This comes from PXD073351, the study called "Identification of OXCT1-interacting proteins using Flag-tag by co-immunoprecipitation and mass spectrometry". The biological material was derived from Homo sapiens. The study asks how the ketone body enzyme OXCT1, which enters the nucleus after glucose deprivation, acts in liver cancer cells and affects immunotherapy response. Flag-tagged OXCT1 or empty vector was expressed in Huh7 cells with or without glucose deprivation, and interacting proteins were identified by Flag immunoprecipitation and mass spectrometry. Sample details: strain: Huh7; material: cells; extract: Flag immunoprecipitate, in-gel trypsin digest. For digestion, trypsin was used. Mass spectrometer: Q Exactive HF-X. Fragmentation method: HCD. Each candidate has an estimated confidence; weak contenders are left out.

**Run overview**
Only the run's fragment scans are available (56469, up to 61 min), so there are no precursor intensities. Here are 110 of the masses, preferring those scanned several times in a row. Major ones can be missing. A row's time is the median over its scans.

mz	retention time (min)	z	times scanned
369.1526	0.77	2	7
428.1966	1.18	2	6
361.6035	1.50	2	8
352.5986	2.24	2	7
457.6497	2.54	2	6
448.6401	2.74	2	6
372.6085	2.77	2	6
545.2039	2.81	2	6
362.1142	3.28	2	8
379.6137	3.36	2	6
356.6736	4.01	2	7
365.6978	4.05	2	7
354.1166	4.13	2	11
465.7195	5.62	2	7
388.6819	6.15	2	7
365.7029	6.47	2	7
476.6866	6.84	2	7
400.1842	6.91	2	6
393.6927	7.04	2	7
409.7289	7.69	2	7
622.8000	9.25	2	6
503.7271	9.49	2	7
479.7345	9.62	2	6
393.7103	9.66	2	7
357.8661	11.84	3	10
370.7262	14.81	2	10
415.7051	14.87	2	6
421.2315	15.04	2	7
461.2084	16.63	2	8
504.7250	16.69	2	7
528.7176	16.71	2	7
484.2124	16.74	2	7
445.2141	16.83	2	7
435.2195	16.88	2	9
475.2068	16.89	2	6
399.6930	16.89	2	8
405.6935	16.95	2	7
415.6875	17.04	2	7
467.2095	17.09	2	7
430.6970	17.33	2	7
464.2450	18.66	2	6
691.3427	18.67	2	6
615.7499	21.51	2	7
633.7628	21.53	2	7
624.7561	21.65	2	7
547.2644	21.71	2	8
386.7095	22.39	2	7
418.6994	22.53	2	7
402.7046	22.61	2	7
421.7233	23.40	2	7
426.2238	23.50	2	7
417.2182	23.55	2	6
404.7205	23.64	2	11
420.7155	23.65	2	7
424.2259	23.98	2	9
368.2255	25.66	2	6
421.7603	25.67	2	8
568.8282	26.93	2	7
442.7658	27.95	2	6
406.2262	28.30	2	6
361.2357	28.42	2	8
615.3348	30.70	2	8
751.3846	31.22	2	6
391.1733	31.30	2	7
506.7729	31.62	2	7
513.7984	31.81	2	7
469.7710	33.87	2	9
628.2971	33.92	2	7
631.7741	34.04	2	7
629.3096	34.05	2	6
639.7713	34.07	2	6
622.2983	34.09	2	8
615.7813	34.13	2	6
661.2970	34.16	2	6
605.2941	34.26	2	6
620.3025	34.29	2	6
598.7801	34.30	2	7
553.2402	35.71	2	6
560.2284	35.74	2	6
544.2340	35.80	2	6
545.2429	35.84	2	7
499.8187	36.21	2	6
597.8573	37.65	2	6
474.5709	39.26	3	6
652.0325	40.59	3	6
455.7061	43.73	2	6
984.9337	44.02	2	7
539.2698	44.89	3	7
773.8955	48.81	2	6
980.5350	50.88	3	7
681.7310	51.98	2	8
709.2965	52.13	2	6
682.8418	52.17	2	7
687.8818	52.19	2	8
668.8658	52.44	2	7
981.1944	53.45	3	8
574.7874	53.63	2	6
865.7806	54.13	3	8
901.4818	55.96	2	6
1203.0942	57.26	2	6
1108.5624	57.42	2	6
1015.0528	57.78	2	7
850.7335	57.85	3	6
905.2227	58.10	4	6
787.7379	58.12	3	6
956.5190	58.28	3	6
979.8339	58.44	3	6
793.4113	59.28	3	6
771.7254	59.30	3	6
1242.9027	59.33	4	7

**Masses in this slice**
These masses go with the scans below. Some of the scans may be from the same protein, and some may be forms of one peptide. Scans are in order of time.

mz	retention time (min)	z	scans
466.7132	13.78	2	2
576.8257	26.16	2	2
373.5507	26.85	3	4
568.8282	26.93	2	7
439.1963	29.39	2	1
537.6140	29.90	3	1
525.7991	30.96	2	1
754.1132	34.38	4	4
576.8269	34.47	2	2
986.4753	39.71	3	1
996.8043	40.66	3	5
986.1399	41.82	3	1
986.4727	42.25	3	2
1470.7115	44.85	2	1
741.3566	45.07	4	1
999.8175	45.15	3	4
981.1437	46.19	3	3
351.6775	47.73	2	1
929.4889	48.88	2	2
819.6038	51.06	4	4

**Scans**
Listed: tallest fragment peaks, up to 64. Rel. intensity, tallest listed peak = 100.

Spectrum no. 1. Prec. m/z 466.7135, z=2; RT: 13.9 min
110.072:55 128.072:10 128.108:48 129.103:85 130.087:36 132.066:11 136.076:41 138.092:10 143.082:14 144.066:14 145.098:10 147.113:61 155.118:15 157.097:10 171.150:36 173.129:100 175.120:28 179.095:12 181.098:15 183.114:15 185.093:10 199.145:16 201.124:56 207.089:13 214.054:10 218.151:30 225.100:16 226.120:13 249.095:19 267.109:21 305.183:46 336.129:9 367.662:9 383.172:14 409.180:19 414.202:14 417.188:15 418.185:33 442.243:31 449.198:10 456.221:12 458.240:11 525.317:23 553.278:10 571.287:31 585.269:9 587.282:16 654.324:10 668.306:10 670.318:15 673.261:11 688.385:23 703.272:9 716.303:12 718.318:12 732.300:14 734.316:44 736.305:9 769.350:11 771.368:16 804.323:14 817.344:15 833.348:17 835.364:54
Top hit: VM[Dioxidation]DVHDGK, 0.40; C[Carbamidomethyl]AVC[Carbamidomethyl]HSAK, 0.15; other, 0.45
More than one peptide fits the precursor and some of the fragments.
Source protein: Keratin, type I cytoskeletal 14 (KRT14, P02533) (or a close relative), a common contaminant, if the peptide is right
Marked peaks (first sequence): 147.113 y1; 456.221 y4; 670.318 y6; 833.348 y7; 129.103 y1-H2O; 130.087 y1-NH3; 110.072 H immonium

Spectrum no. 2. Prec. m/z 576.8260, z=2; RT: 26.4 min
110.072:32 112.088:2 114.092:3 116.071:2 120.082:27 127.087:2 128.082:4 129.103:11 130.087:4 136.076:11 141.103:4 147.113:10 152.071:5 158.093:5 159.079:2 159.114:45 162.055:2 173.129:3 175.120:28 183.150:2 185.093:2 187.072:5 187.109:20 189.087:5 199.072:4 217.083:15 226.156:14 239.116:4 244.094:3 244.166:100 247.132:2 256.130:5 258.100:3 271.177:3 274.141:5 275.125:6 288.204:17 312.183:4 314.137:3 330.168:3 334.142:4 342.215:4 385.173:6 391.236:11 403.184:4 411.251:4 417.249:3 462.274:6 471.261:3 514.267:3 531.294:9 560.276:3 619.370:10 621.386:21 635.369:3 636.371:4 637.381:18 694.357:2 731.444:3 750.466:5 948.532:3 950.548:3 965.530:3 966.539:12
Top hit: SVSELP[Oxidation]IVHR, 0.70; other, 0.30
Marked peaks: 175.120 y1; 312.183 y2; 411.251 y3; 637.381 y5; 750.466 y6; 966.539 y8; 187.109 b2; 274.141 b3; 403.184 b4; 158.093 y1-NH3; 948.532 y8-H2O; 256.130 b3-H2O; 385.173 b4-H2O; 159.114 a2; 330.168 SEL internal; 110.072 H immonium; 112.088 R-NH3 immonium

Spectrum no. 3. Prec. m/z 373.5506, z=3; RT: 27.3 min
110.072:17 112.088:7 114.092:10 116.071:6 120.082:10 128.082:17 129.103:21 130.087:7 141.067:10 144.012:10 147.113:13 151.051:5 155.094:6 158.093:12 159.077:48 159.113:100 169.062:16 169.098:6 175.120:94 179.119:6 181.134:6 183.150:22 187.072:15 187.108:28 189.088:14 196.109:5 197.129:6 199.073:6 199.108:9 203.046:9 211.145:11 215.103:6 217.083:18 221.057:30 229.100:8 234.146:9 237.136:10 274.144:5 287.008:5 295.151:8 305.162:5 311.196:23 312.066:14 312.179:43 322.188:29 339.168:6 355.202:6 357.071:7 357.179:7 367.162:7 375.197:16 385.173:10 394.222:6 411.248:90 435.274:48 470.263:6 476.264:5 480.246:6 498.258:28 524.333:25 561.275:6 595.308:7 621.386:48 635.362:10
Top hit: SVS[Dehydrated]ELPIVHR, 0.40; SVSE[Dehydrated]LPIVHR, 0.35; S[Dehydrated]VSELPIVHR, 0.15
The site of the modification is ambiguous.
Marked peaks (first sequence): 175.120 y1; 312.179 y2; 411.248 y3; 524.333 y4; 621.386 y5; 311.196 y5++; 187.108 b2; 385.173 b4; 498.258 b5; 595.308 b6; 158.093 y1-NH3; 295.151 y2-NH3; 394.222 y3-NH3; 169.098 b2-H2O; 367.162 b4-H2O; 480.246 b5-H2O; 159.113 a2; 357.179 a4; 470.263 a5; 183.150 LP-CO internal; 199.073 S[Dehydrated]E internal; 211.145 LP internal; 237.136 VH internal; 110.072 H immonium; 112.088 R-NH3 immonium

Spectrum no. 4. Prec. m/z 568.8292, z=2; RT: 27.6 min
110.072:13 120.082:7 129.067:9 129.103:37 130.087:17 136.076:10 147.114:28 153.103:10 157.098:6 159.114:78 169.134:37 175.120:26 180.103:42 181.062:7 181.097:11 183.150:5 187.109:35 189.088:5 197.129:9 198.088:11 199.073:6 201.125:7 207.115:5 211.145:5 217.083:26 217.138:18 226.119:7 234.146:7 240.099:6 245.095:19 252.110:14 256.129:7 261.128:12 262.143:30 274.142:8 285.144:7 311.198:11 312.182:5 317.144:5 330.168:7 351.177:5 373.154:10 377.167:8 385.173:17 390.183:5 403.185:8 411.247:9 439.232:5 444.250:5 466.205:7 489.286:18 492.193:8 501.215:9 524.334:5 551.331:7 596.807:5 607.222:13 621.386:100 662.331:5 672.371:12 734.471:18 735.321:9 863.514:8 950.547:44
Top hit: SVSELPIVHR, 0.99
Marked peaks: 175.120 y1; 312.182 y2; 411.247 y3; 524.334 y4; 621.386 y5; 311.198 y5++; 734.471 y6; 863.514 y7; 950.547 y8; 187.109 b2; 274.142 b3; 403.185 b4; 256.129 b3-H2O; 385.173 b4-H2O; 159.114 a2; 183.150 LP-CO internal; 189.088 SE-CO internal; 199.073 SE-H2O internal; 211.145 LP internal; 217.083 SE internal; 330.168 SEL internal; 110.072 H immonium

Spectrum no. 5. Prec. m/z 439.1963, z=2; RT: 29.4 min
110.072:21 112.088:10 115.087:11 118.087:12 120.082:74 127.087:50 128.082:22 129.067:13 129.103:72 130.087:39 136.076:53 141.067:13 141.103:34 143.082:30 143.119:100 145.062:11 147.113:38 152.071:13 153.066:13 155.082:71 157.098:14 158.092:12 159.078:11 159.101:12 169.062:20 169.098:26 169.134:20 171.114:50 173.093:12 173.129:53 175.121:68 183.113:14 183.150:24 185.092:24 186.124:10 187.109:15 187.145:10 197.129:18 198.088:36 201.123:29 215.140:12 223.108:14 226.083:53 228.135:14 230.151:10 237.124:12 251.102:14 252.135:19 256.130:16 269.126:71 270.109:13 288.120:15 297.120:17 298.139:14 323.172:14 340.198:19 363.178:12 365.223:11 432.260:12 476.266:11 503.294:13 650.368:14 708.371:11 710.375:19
Top hit: unassigned

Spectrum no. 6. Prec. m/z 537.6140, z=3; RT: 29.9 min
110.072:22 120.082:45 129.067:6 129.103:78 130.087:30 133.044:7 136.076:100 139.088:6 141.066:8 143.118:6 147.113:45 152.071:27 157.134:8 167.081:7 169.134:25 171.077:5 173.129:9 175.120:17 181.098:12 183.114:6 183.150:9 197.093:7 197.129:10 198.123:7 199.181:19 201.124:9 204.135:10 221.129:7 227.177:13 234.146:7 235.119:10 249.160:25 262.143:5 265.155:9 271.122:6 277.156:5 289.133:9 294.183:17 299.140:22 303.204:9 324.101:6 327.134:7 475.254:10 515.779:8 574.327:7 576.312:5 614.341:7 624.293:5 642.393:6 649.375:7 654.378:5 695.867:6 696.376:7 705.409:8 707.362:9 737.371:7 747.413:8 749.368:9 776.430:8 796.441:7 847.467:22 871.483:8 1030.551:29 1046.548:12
Top hit: IYC[Carbamidomethyl]KPH[Oxidation]FNQLFK, 0.55; IYC[Carbamidomethyl]KP[Oxidation]HFNQLFK, 0.15; other, 0.30
The site of the modification is ambiguous.
Source protein: LIM domain and actin-binding protein 1 (LIMA1, Q9UHB6), if the peptide is right
Marked peaks (first sequence): 147.113 y1; 294.183 y2; 204.135 y3++; 649.375 y5; 796.441 y6; 475.254 y7++; 1046.548 y8; 749.368 y11++; 277.156 b2; 129.103 y1-H2O; 130.087 y1-NH3; 249.160 a2; 110.072 H immonium; 120.082 F immonium; 133.044 C(cam) immonium; 136.076 Y immonium

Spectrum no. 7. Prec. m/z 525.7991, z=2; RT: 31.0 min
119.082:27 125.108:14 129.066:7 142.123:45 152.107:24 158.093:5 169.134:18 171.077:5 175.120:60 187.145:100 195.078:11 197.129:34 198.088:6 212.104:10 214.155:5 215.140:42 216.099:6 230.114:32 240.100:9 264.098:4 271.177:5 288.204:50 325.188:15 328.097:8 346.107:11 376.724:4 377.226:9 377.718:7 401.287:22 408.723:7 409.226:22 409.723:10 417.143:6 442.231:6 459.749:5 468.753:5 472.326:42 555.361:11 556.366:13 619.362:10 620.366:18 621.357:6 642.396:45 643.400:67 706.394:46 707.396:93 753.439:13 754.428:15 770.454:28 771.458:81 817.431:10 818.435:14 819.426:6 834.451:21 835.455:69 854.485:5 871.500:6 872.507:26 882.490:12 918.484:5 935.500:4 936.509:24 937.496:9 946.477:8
Top hit: no reliable match
Several fragments fit a peptide of similar m/z: LTQSM[Oxidation]AIIR, 2+, precursor 524.80. Ions: 175.120 y1; 215.140 b2; 288.204 y2; 401.287 y3; 472.326 y4; 619.362 y5; 706.394 y6; 834.451 y7; 935.500 y8

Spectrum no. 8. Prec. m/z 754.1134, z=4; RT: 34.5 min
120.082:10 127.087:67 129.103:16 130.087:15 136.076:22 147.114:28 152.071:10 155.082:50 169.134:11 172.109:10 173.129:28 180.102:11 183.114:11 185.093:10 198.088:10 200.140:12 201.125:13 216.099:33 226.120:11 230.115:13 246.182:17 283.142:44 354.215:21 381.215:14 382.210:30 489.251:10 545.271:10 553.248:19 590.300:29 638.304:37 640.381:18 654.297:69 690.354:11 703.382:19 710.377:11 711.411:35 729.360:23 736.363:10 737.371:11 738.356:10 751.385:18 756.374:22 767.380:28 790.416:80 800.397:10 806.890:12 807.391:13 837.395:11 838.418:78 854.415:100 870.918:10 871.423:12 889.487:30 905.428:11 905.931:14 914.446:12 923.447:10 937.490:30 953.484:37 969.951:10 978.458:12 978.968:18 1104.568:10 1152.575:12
Top hit: GPQVYTM[Oxidation]APPK[Carbamidomethyl]EEMTQSQVSITC[Carbamidomethyl]MVK, 0.15; GPQVYTMAPPKEEM[Carbamidomethyl]TQSQVSITC[Carbamidomethyl]M[Oxidation]VK, 0.05; GPQVYTM[Oxidation]APPKE[Carbamidomethyl]EMTQSQVSITC[Carbamidomethyl]MVK, 0.05; GPQVYTM[Oxidation]APPKEE[Carbamidomethyl]MTQSQVSITC[Carbamidomethyl]MVK, 0.05; other, 0.70
The site of the modification is ambiguous.
Marked peaks (first sequence): 147.114 y1; 246.182 y2; 638.304 y5; 751.385 y6; 838.418 y7; 937.490 y8; 1152.575 y10; 978.458 y16++; 155.082 b2; 283.142 b3; 382.210 b4; 545.271 b5; 129.103 y1-H2O; 130.087 y1-NH3; 969.951 y16-NH3++; 729.360 b7-CH4SO; 800.397 b8-CH4SO; 127.087 a2; 354.215 a4; 136.076 Y immonium; 978.968 y16++ isotope

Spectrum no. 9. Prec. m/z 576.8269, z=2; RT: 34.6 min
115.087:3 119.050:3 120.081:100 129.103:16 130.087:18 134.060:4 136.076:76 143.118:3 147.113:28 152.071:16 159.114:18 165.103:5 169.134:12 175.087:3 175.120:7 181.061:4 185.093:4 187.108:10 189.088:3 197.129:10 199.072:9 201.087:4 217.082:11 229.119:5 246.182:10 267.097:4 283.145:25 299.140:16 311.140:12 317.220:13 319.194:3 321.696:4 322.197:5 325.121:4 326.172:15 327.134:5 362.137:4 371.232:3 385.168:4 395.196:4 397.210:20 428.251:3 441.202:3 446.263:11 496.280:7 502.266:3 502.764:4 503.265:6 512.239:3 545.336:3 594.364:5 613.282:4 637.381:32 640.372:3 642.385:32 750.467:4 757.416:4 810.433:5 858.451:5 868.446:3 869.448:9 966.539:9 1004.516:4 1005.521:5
Top hit: SVSELP[Oxidation]IVHR, 0.15; SVSELPIVH[Oxidation]R, 0.10; other, 0.75
The site of the modification is ambiguous.
Marked peaks (first sequence): 175.120 y1; 637.381 y5; 319.194 y5++; 750.467 y6; 966.539 y8; 187.108 b2; 159.114 a2

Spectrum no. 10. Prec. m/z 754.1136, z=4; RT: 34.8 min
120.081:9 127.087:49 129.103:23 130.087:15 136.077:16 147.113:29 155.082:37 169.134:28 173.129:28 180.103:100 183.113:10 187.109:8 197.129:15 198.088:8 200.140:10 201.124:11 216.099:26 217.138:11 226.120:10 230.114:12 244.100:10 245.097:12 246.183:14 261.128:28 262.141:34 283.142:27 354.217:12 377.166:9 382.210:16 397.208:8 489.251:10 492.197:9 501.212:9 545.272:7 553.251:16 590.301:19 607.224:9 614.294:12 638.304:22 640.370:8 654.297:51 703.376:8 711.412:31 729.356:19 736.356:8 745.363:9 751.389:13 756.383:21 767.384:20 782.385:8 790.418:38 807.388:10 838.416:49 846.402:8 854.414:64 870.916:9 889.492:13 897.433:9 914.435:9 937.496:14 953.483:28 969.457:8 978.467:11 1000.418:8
Top hit: GPQVYTMAPPKE[Carbamidomethyl]EMTQSQVSITC[Carbamidomethyl]M[Oxidation]VK, 0.30; GPQVYTM[Oxidation]APPK[Carbamidomethyl]EEMTQSQVSITC[Carbamidomethyl]MVK, 0.05; other, 0.65
The site of the modification is ambiguous.
Marked peaks (first sequence): 147.113 y1; 246.183 y2; 553.251 y4; 654.297 y5; 767.384 y6; 854.414 y7; 953.483 y8; 155.082 b2; 283.142 b3; 382.210 b4; 545.272 b5; 129.103 y1-H2O; 130.087 y1-NH3; 489.251 y4-CH4SO; 590.301 y5-CH4SO; 790.418 y7-CH4SO; 914.435 b16-H2O++; 127.087 a2; 354.217 a4; 136.077 Y immonium

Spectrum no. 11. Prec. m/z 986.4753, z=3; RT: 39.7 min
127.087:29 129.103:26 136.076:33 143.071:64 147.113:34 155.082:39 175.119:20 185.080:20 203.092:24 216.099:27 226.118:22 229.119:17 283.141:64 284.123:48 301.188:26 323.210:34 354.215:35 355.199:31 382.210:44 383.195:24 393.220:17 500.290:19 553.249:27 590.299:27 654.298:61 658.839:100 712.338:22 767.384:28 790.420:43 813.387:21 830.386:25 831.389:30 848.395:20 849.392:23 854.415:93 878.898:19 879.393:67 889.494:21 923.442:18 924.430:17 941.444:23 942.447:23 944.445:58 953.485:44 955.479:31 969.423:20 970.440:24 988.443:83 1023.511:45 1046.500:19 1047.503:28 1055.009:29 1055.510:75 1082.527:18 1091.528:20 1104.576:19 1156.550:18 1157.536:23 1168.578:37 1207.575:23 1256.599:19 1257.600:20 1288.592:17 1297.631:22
Top hit: GPQVYTMAPPKEEMTQ[Deamidated]SQVSITC[Carbamidomethyl]M[Oxidation]VK, 0.60; GPQVYTMAPPKEEMTQSQVSITC[Carbamidomethyl]M[Oxidation]VK picked at isotope +1, 0.25; GPQVYTMAPPKEEMTQSQ[Deamidated]VSITC[Carbamidomethyl]M[Oxidation]VK, 0.05
Marked peaks (first sequence): 147.113 y1; 393.220 y3; 553.249 y4; 654.298 y5; 767.384 y6; 854.415 y7; 953.485 y8; 1168.578 y10; 1297.631 y11; 1055.510 y18++; 1156.550 y20++; 1288.592 y22++; 155.082 b2; 283.141 b3; 382.210 b4; 848.395 b8; 129.103 y1-H2O; 590.299 y5-CH4SO; 790.420 y7-CH4SO; 1104.576 y10-CH4SO; 1046.500 y18-H2O++; 1256.599 y22-CH4SO++; 830.386 b8-H2O; 127.087 a2; 354.215 a4; 323.210 PPK internal; 355.199 PKE internal; 712.338 PPKEEM internal; 136.076 Y immonium

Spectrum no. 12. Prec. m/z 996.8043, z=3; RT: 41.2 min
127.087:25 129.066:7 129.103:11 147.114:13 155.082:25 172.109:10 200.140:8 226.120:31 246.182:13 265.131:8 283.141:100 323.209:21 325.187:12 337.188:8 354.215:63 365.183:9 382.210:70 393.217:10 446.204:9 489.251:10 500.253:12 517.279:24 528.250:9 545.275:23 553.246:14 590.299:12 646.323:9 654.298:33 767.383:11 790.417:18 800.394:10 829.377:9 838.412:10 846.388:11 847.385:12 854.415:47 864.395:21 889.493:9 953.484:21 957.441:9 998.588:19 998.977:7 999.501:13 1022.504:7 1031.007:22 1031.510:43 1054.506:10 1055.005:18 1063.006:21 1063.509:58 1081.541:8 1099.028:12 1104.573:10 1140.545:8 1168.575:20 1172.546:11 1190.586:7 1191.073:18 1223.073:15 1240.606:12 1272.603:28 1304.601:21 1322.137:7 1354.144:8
Top hit: GPQVYTMAPPKEEM[Dioxidation]TQSQVSITC[Carbamidomethyl]M[Oxidation]VK, 0.40; other, 0.60
Marked peaks: 147.114 y1; 246.182 y2; 393.217 y3; 553.246 y4; 654.298 y5; 767.383 y6; 854.415 y7; 953.484 y8; 1081.541 y9; 1168.575 y10; 155.082 b2; 283.141 b3; 382.210 b4; 545.275 b5; 646.323 b6; 129.103 y1-H2O; 489.251 y4-CH4SO; 590.299 y5-CH4SO; 790.417 y7-CH4SO; 1104.573 y10-CH4SO; 265.131 b3-H2O; 365.183 b4-NH3; 528.250 b5-NH3; 127.087 a2; 354.215 a4; 517.279 a5; 226.120 PQ internal; 323.209 PPK internal; 325.187 PQV internal

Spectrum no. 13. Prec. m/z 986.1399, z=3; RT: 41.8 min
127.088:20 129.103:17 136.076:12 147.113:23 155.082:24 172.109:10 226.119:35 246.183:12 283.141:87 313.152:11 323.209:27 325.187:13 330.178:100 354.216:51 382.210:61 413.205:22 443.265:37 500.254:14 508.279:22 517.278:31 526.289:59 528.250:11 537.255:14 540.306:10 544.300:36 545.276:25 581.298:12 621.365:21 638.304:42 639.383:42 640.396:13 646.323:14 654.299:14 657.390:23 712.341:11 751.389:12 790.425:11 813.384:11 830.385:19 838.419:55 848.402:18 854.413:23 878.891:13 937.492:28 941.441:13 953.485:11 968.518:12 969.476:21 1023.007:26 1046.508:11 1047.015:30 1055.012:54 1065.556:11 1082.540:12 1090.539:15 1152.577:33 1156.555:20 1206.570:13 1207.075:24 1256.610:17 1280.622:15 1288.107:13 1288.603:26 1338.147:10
Top hit: GPQVYTMAPPKEEM[Oxidation]TQSQVSITC[Carbamidomethyl]MVK, 0.99
Marked peaks: 147.113 y1; 246.183 y2; 537.255 y4; 638.304 y5; 751.389 y6; 838.419 y7; 937.492 y8; 1065.556 y9; 1152.577 y10; 1055.012 y18++; 1090.539 y19++; 1206.570 y21++; 1288.107 y22++; 155.082 b2; 283.141 b3; 382.210 b4; 545.276 b5; 646.323 b6; 848.402 b8; 129.103 y1-H2O; 1023.007 y18-CH4SO++; 1046.508 y18-NH3++; 528.250 b5-NH3; 830.385 b8-H2O; 127.088 a2; 354.216 a4; 517.278 a5; 226.119 PQ internal; 323.209 PPK internal; 325.187 PQV internal; 581.298 PPKEE internal; 136.076 Y immonium; 1207.075 y21++ isotope; 1288.603 y22++ isotope

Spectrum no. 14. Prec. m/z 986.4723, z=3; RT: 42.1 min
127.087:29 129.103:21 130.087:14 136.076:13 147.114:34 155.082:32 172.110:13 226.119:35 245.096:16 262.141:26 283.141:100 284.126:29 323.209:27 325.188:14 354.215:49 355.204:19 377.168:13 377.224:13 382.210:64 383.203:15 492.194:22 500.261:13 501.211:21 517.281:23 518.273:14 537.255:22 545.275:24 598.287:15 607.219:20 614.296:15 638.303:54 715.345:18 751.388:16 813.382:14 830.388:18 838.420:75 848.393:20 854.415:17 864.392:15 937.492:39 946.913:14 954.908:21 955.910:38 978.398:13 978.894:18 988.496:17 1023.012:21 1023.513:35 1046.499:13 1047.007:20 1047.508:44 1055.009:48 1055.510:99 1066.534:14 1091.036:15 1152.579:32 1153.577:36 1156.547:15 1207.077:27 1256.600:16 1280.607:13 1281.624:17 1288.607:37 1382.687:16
Compared with scan 13, this peptide measures about 1.00 Da heavier. Shared peaks include that scan's b5, b8, y1, y4, y5, y6, y7 and y8. Shifted by that mass, divided by the ion's charge: that scan's y9 to 1066.534, y18++ to 1055.510, y22++ to 1288.607.
Top hit: GPQVYTMAPPKEEM[Oxidation]TQSQ[Deamidated]VSITC[Carbamidomethyl]MVK, 0.85; GPQVYTMAPPKEEM[Oxidation]TQ[Deamidated]SQVSITC[Carbamidomethyl]MVK, 0.05
The site of the modification is ambiguous.
Marked peaks (first sequence): 147.114 y1; 377.224 y3; 537.255 y4; 638.303 y5; 751.388 y6; 838.420 y7; 937.492 y8; 1066.534 y9; 1281.624 y11; 1055.510 y18++; 1156.547 y20++; 1288.607 y22++; 155.082 b2; 283.141 b3; 382.210 b4; 545.275 b5; 848.393 b8; 129.103 y1-H2O; 130.087 y1-NH3; 1046.499 y18-H2O++; 1256.600 y22-CH4SO++; 830.388 b8-H2O; 127.087 a2; 354.215 a4; 517.281 a5; 226.119 PQ internal; 323.209 PPK internal; 325.188 PQV internal; 492.194 TC[Carbamidomethyl]MV internal; 136.076 Y immonium; 1047.007 y18-H2O++ isotope; 1047.508 y18-H2O++ 2nd isotope

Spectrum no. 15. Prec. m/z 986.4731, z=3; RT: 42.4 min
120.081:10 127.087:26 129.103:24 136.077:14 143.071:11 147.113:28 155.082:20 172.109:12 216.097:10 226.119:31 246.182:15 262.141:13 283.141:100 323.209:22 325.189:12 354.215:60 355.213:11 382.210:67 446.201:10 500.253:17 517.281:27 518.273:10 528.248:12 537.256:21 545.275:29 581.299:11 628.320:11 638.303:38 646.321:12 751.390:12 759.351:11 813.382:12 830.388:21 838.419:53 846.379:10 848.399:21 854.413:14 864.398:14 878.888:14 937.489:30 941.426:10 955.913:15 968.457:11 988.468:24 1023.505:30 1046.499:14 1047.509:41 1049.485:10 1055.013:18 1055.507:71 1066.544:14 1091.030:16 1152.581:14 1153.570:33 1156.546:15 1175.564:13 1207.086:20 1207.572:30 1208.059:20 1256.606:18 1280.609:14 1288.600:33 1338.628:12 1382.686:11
The same precursor as scan 14 and at about the same time. Shared peaks include scan 14's y5, y6, y7, y8, y9, y18++, y20++ and y22++.
Top hit: GPQVYTMAPPKEEM[Oxidation]TQSQ[Deamidated]VSITC[Carbamidomethyl]MVK, 0.65; GPQVYTMAPPKEEM[Oxidation]TQ[Deamidated]SQVSITC[Carbamidomethyl]MVK, 0.15; GPQVYTMAP[Oxidation]PKEEMTQSQ[Deamidated]VSITC[Carbamidomethyl]MVK, 0.05; GPQVYTMAPP[Oxidation]KEEMTQSQ[Deamidated]VSITC[Carbamidomethyl]MVK, 0.05
The site of the modification is ambiguous.
Marked peaks (first sequence): 147.113 y1; 246.182 y2; 537.256 y4; 638.303 y5; 751.390 y6; 838.419 y7; 937.489 y8; 1066.544 y9; 1153.570 y10; 1382.686 y12; 1055.507 y18++; 1091.030 y19++; 1156.546 y20++; 1207.086 y21++; 1288.600 y22++; 155.082 b2; 283.141 b3; 382.210 b4; 545.275 b5; 646.321 b6; 848.399 b8; 129.103 y1-H2O; 1023.505 y18-CH4SO++; 1046.499 y18-H2O++; 1256.606 y22-CH4SO++; 528.248 b5-NH3; 628.320 b6-H2O; 759.351 b7-H2O; 830.388 b8-H2O; 1152.581 b11-H2O; 127.087 a2; 354.215 a4; 517.281 a5; 216.097 QS internal; 226.119 PQ internal; 323.209 PPK internal; 325.189 PQV internal; 581.299 PPKEE internal; 136.077 Y immonium

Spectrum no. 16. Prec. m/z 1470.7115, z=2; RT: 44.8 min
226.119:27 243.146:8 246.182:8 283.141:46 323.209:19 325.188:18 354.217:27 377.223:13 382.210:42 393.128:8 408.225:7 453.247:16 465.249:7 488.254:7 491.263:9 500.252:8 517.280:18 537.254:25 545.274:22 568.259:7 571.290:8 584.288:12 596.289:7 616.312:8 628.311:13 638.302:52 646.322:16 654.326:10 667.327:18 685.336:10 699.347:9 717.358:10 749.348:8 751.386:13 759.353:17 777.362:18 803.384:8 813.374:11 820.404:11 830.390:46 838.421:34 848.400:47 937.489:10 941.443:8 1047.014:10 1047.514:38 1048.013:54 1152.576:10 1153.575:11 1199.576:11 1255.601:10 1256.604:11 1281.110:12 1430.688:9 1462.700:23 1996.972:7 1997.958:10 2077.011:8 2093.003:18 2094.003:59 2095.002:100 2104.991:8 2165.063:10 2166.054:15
Relative to scan 13, this peptide measures about 15.99 Da lighter. Shared peaks include scan 13's b8, y2, y4, y5, y6, y7, y8 and y10. Moved by the same mass, divided by the ion's charge: scan 13's y18++ to 1047.014.
Top hit: GPQVYTMAPPKEEMTQSQVSITC[Carbamidomethyl]MVK, 0.98
Marked peaks: 246.182 y2; 377.223 y3; 537.254 y4; 638.302 y5; 751.386 y6; 838.421 y7; 937.489 y8; 1152.576 y10; 2093.003 y18; 1047.014 y18++; 283.141 b3; 382.210 b4; 545.274 b5; 646.322 b6; 777.362 b7; 848.400 b8; 820.404 y7-H2O; 941.443 y16-NH3++; 628.311 b6-H2O; 759.353 b7-H2O; 830.390 b8-H2O; 1153.575 b11-NH3; 354.217 a4; 517.280 a5; 226.119 PQ internal; 323.209 PPK internal; 325.188 PQV internal; 393.128 TC[Carbamidomethyl]M internal; 488.254 PQVY internal

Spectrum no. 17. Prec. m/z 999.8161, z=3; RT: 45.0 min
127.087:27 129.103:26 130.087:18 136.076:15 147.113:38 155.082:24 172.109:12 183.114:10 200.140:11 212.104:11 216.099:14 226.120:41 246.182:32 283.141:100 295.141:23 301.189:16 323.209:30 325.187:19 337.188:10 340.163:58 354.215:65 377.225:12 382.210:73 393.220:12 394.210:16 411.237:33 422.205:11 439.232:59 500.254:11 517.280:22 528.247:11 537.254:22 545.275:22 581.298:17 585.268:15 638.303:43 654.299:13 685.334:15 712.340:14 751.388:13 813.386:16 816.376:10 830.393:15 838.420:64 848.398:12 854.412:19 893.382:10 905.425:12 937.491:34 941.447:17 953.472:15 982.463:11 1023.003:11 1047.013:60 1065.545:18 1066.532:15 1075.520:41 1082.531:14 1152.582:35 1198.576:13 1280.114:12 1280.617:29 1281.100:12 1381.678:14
Top hit: not identified

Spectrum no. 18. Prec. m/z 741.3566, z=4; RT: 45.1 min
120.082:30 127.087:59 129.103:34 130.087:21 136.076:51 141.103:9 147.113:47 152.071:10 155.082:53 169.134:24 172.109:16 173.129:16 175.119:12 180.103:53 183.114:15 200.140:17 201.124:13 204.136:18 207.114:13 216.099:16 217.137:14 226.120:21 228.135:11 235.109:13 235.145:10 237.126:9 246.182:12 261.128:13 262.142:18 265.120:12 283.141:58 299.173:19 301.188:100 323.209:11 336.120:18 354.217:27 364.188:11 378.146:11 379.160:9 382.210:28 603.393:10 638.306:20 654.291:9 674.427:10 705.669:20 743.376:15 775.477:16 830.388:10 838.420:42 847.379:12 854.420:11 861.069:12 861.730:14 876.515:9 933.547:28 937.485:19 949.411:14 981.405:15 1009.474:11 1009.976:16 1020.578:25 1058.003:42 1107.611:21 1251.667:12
Top hit: GPQVYTMAPPKEEMTQSQVSITC[Carbamidomethyl]MVK and a sodium ion in place of a proton (+21.982 Da), position not fixed by the fragments, 0.40; other, 0.60
Marked peaks: 147.113 y1; 246.182 y2; 638.306 y5; 838.420 y7; 937.485 y8; 1009.474 y17++; 1058.003 y18++; 705.669 y18+++; 861.069 y22+++; 155.082 b2; 283.141 b3; 382.210 b4; 129.103 y1-H2O; 130.087 y1-NH3; 830.388 b8-H2O; 127.087 a2; 354.217 a4; 323.209 PPK internal; 364.188 VYT internal; 136.076 Y immonium; 1009.976 y17++ isotope

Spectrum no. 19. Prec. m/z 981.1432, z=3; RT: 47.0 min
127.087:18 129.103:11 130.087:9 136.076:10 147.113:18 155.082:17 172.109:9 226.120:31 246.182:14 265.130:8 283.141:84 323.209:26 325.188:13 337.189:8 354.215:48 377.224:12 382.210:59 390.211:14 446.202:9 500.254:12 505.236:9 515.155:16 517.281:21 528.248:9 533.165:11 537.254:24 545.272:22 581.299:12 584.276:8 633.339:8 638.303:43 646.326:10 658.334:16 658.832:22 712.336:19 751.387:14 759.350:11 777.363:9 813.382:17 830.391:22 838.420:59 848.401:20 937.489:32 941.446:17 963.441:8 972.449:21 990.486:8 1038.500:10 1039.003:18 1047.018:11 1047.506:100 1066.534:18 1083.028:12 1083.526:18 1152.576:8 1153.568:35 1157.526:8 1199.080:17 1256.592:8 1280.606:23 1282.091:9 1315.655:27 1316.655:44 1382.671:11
Compared with scan 16, the neutral mass is about 1.00 Da heavier. Shared peaks include that scan's b8, y2, y3, y4, y5, y6, y7 and y8. Moved by the same mass, divided by the ion's charge: scan 16's y10 to 1153.568, y18++ to 1047.506.
Top hit: GPQVYTMAPPKEEMTQSQ[Deamidated]VSITC[Carbamidomethyl]MVK, 0.98
Marked peaks: 147.113 y1; 246.182 y2; 377.224 y3; 537.254 y4; 638.303 y5; 751.387 y6; 838.420 y7; 937.489 y8; 1066.534 y9; 1153.568 y10; 1382.671 y12; 1047.506 y18++; 1083.028 y19++; 1280.606 y22++; 155.082 b2; 283.141 b3; 382.210 b4; 545.272 b5; 646.326 b6; 777.363 b7; 848.401 b8; 129.103 y1-H2O; 130.087 y1-NH3; 941.446 y16-H2O++; 1038.500 y18-H2O++; 265.130 b3-H2O; 528.248 b5-NH3; 759.350 b7-H2O; 830.391 b8-H2O; 127.087 a2; 354.215 a4; 517.281 a5; 226.120 PQ internal; 323.209 PPK internal; 325.188 PQV internal; 581.299 PPKEE internal; 712.336 PPKEEM internal; 136.076 Y immonium; 1039.003 y18-H2O++ isotope; 1083.526 y19++ isotope

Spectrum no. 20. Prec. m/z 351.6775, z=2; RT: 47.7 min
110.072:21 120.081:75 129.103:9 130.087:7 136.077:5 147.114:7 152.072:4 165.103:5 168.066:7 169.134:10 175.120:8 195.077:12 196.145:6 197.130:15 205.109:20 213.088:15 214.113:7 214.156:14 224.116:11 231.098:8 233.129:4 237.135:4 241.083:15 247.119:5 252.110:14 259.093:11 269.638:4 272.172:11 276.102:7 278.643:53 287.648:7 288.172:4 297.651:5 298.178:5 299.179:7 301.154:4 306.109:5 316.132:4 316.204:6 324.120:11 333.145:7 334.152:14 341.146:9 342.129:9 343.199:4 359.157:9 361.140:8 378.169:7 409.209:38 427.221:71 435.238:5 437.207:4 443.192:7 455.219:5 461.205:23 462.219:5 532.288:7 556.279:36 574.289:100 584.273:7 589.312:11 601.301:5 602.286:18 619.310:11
Top hit: none found

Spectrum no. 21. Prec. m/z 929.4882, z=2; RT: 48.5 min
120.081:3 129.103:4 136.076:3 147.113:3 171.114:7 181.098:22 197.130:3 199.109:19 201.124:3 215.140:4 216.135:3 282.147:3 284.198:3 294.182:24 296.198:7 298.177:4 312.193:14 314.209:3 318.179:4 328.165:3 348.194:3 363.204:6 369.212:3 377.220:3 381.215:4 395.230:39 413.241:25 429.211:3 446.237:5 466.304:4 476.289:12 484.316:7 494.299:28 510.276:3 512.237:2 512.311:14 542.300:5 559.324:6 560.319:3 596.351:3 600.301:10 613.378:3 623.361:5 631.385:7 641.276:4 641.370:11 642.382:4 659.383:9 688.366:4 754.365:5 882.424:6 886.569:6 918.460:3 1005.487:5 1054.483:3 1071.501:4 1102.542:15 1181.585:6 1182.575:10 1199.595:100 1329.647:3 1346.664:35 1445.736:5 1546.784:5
Top hit: PTLTVFPPSTEELQGNK, 0.99
Marked peaks: 147.113 y1; 318.179 y3; 446.237 y4; 559.324 y5; 688.366 y6; 918.460 y8; 1005.487 y9; 1102.542 y10; 1199.595 y11; 600.301 y11++; 1346.664 y12; 1445.736 y13; 1546.784 y14; 199.109 b2; 312.193 b3; 413.241 b4; 512.311 b5; 659.383 b6; 129.103 y1-H2O; 429.211 y4-NH3; 542.300 y5-NH3; 1181.585 y11-H2O; 1182.575 y11-NH3; 1329.647 y12-NH3; 181.098 b2-H2O; 294.182 b3-H2O; 395.230 b4-H2O; 494.299 b5-H2O; 641.370 b6-H2O; 171.114 a2; 284.198 a3; 484.316 a5; 631.385 a6; 197.130 TL-H2O internal; 201.124 TV internal; 215.140 TL internal; 282.147 PPS internal; 296.198 LTV-H2O internal; 314.209 LTV internal; 348.194 TVF internal; 512.237 PPSTE internal; 641.276 PPSTEE internal; 120.081 F immonium

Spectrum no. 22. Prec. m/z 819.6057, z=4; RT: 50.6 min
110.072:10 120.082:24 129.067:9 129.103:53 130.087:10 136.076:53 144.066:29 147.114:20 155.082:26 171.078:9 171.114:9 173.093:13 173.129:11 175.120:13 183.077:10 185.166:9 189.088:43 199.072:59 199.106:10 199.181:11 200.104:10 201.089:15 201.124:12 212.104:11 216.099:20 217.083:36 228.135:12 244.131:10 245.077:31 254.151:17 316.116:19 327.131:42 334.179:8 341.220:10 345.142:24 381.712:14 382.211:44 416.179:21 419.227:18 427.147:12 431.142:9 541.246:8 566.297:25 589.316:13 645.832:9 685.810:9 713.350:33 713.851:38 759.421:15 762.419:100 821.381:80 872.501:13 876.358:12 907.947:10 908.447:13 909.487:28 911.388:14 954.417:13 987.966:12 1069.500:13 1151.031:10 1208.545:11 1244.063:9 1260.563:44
Top hit: unidentified

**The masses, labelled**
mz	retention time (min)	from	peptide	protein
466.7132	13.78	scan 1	VM[Dioxidation]DVHDGK (only a guess)	KRT14 (or a close relative), a contaminant, if the peptide is right
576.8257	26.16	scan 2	SVSELP[Oxidation]IVHR (uncertain)	-
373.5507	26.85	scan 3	SVS[Dehydrated]ELPIVHR (site uncertain)	-
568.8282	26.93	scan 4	SVSELPIVHR	-
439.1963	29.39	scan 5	no label	-
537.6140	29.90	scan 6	IYC[Carbamidomethyl]KPH[Oxidation]FNQLFK (uncertain)	LIMA1, if the peptide is right
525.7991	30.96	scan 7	no label	-
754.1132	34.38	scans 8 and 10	GPQVYTMAPPKE[Carbamidomethyl]EMTQSQVSITC[Carbamidomethyl]M[Oxidation]VK (only a guess)	-
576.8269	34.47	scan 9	SVSELP[Oxidation]IVHR (only a guess)	-
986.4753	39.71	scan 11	GPQVYTMAPPKEEMTQ[Deamidated]SQVSITC[Carbamidomethyl]M[Oxidation]VK (modification uncertain)	-
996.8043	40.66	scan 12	GPQVYTMAPPKEEM[Dioxidation]TQSQVSITC[Carbamidomethyl]M[Oxidation]VK (only a guess)	-
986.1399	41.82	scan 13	GPQVYTMAPPKEEM[Oxidation]TQSQVSITC[Carbamidomethyl]MVK	-
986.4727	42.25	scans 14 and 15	GPQVYTMAPPKEEM[Oxidation]TQSQ[Deamidated]VSITC[Carbamidomethyl]MVK (site uncertain)	-
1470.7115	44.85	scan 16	GPQVYTMAPPKEEMTQSQVSITC[Carbamidomethyl]MVK	-
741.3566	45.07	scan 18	GPQVYTMAPPKEEMTQSQVSITC[Carbamidomethyl]MVK plus a sodium ion in place of a proton (+21.982 Da), site not determined (only a guess)	-
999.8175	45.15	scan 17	no label	-
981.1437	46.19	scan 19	GPQVYTMAPPKEEMTQSQ[Deamidated]VSITC[Carbamidomethyl]MVK	-
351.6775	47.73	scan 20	no label	-
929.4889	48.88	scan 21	PTLTVFPPSTEELQGNK	-
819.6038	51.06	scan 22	no label	-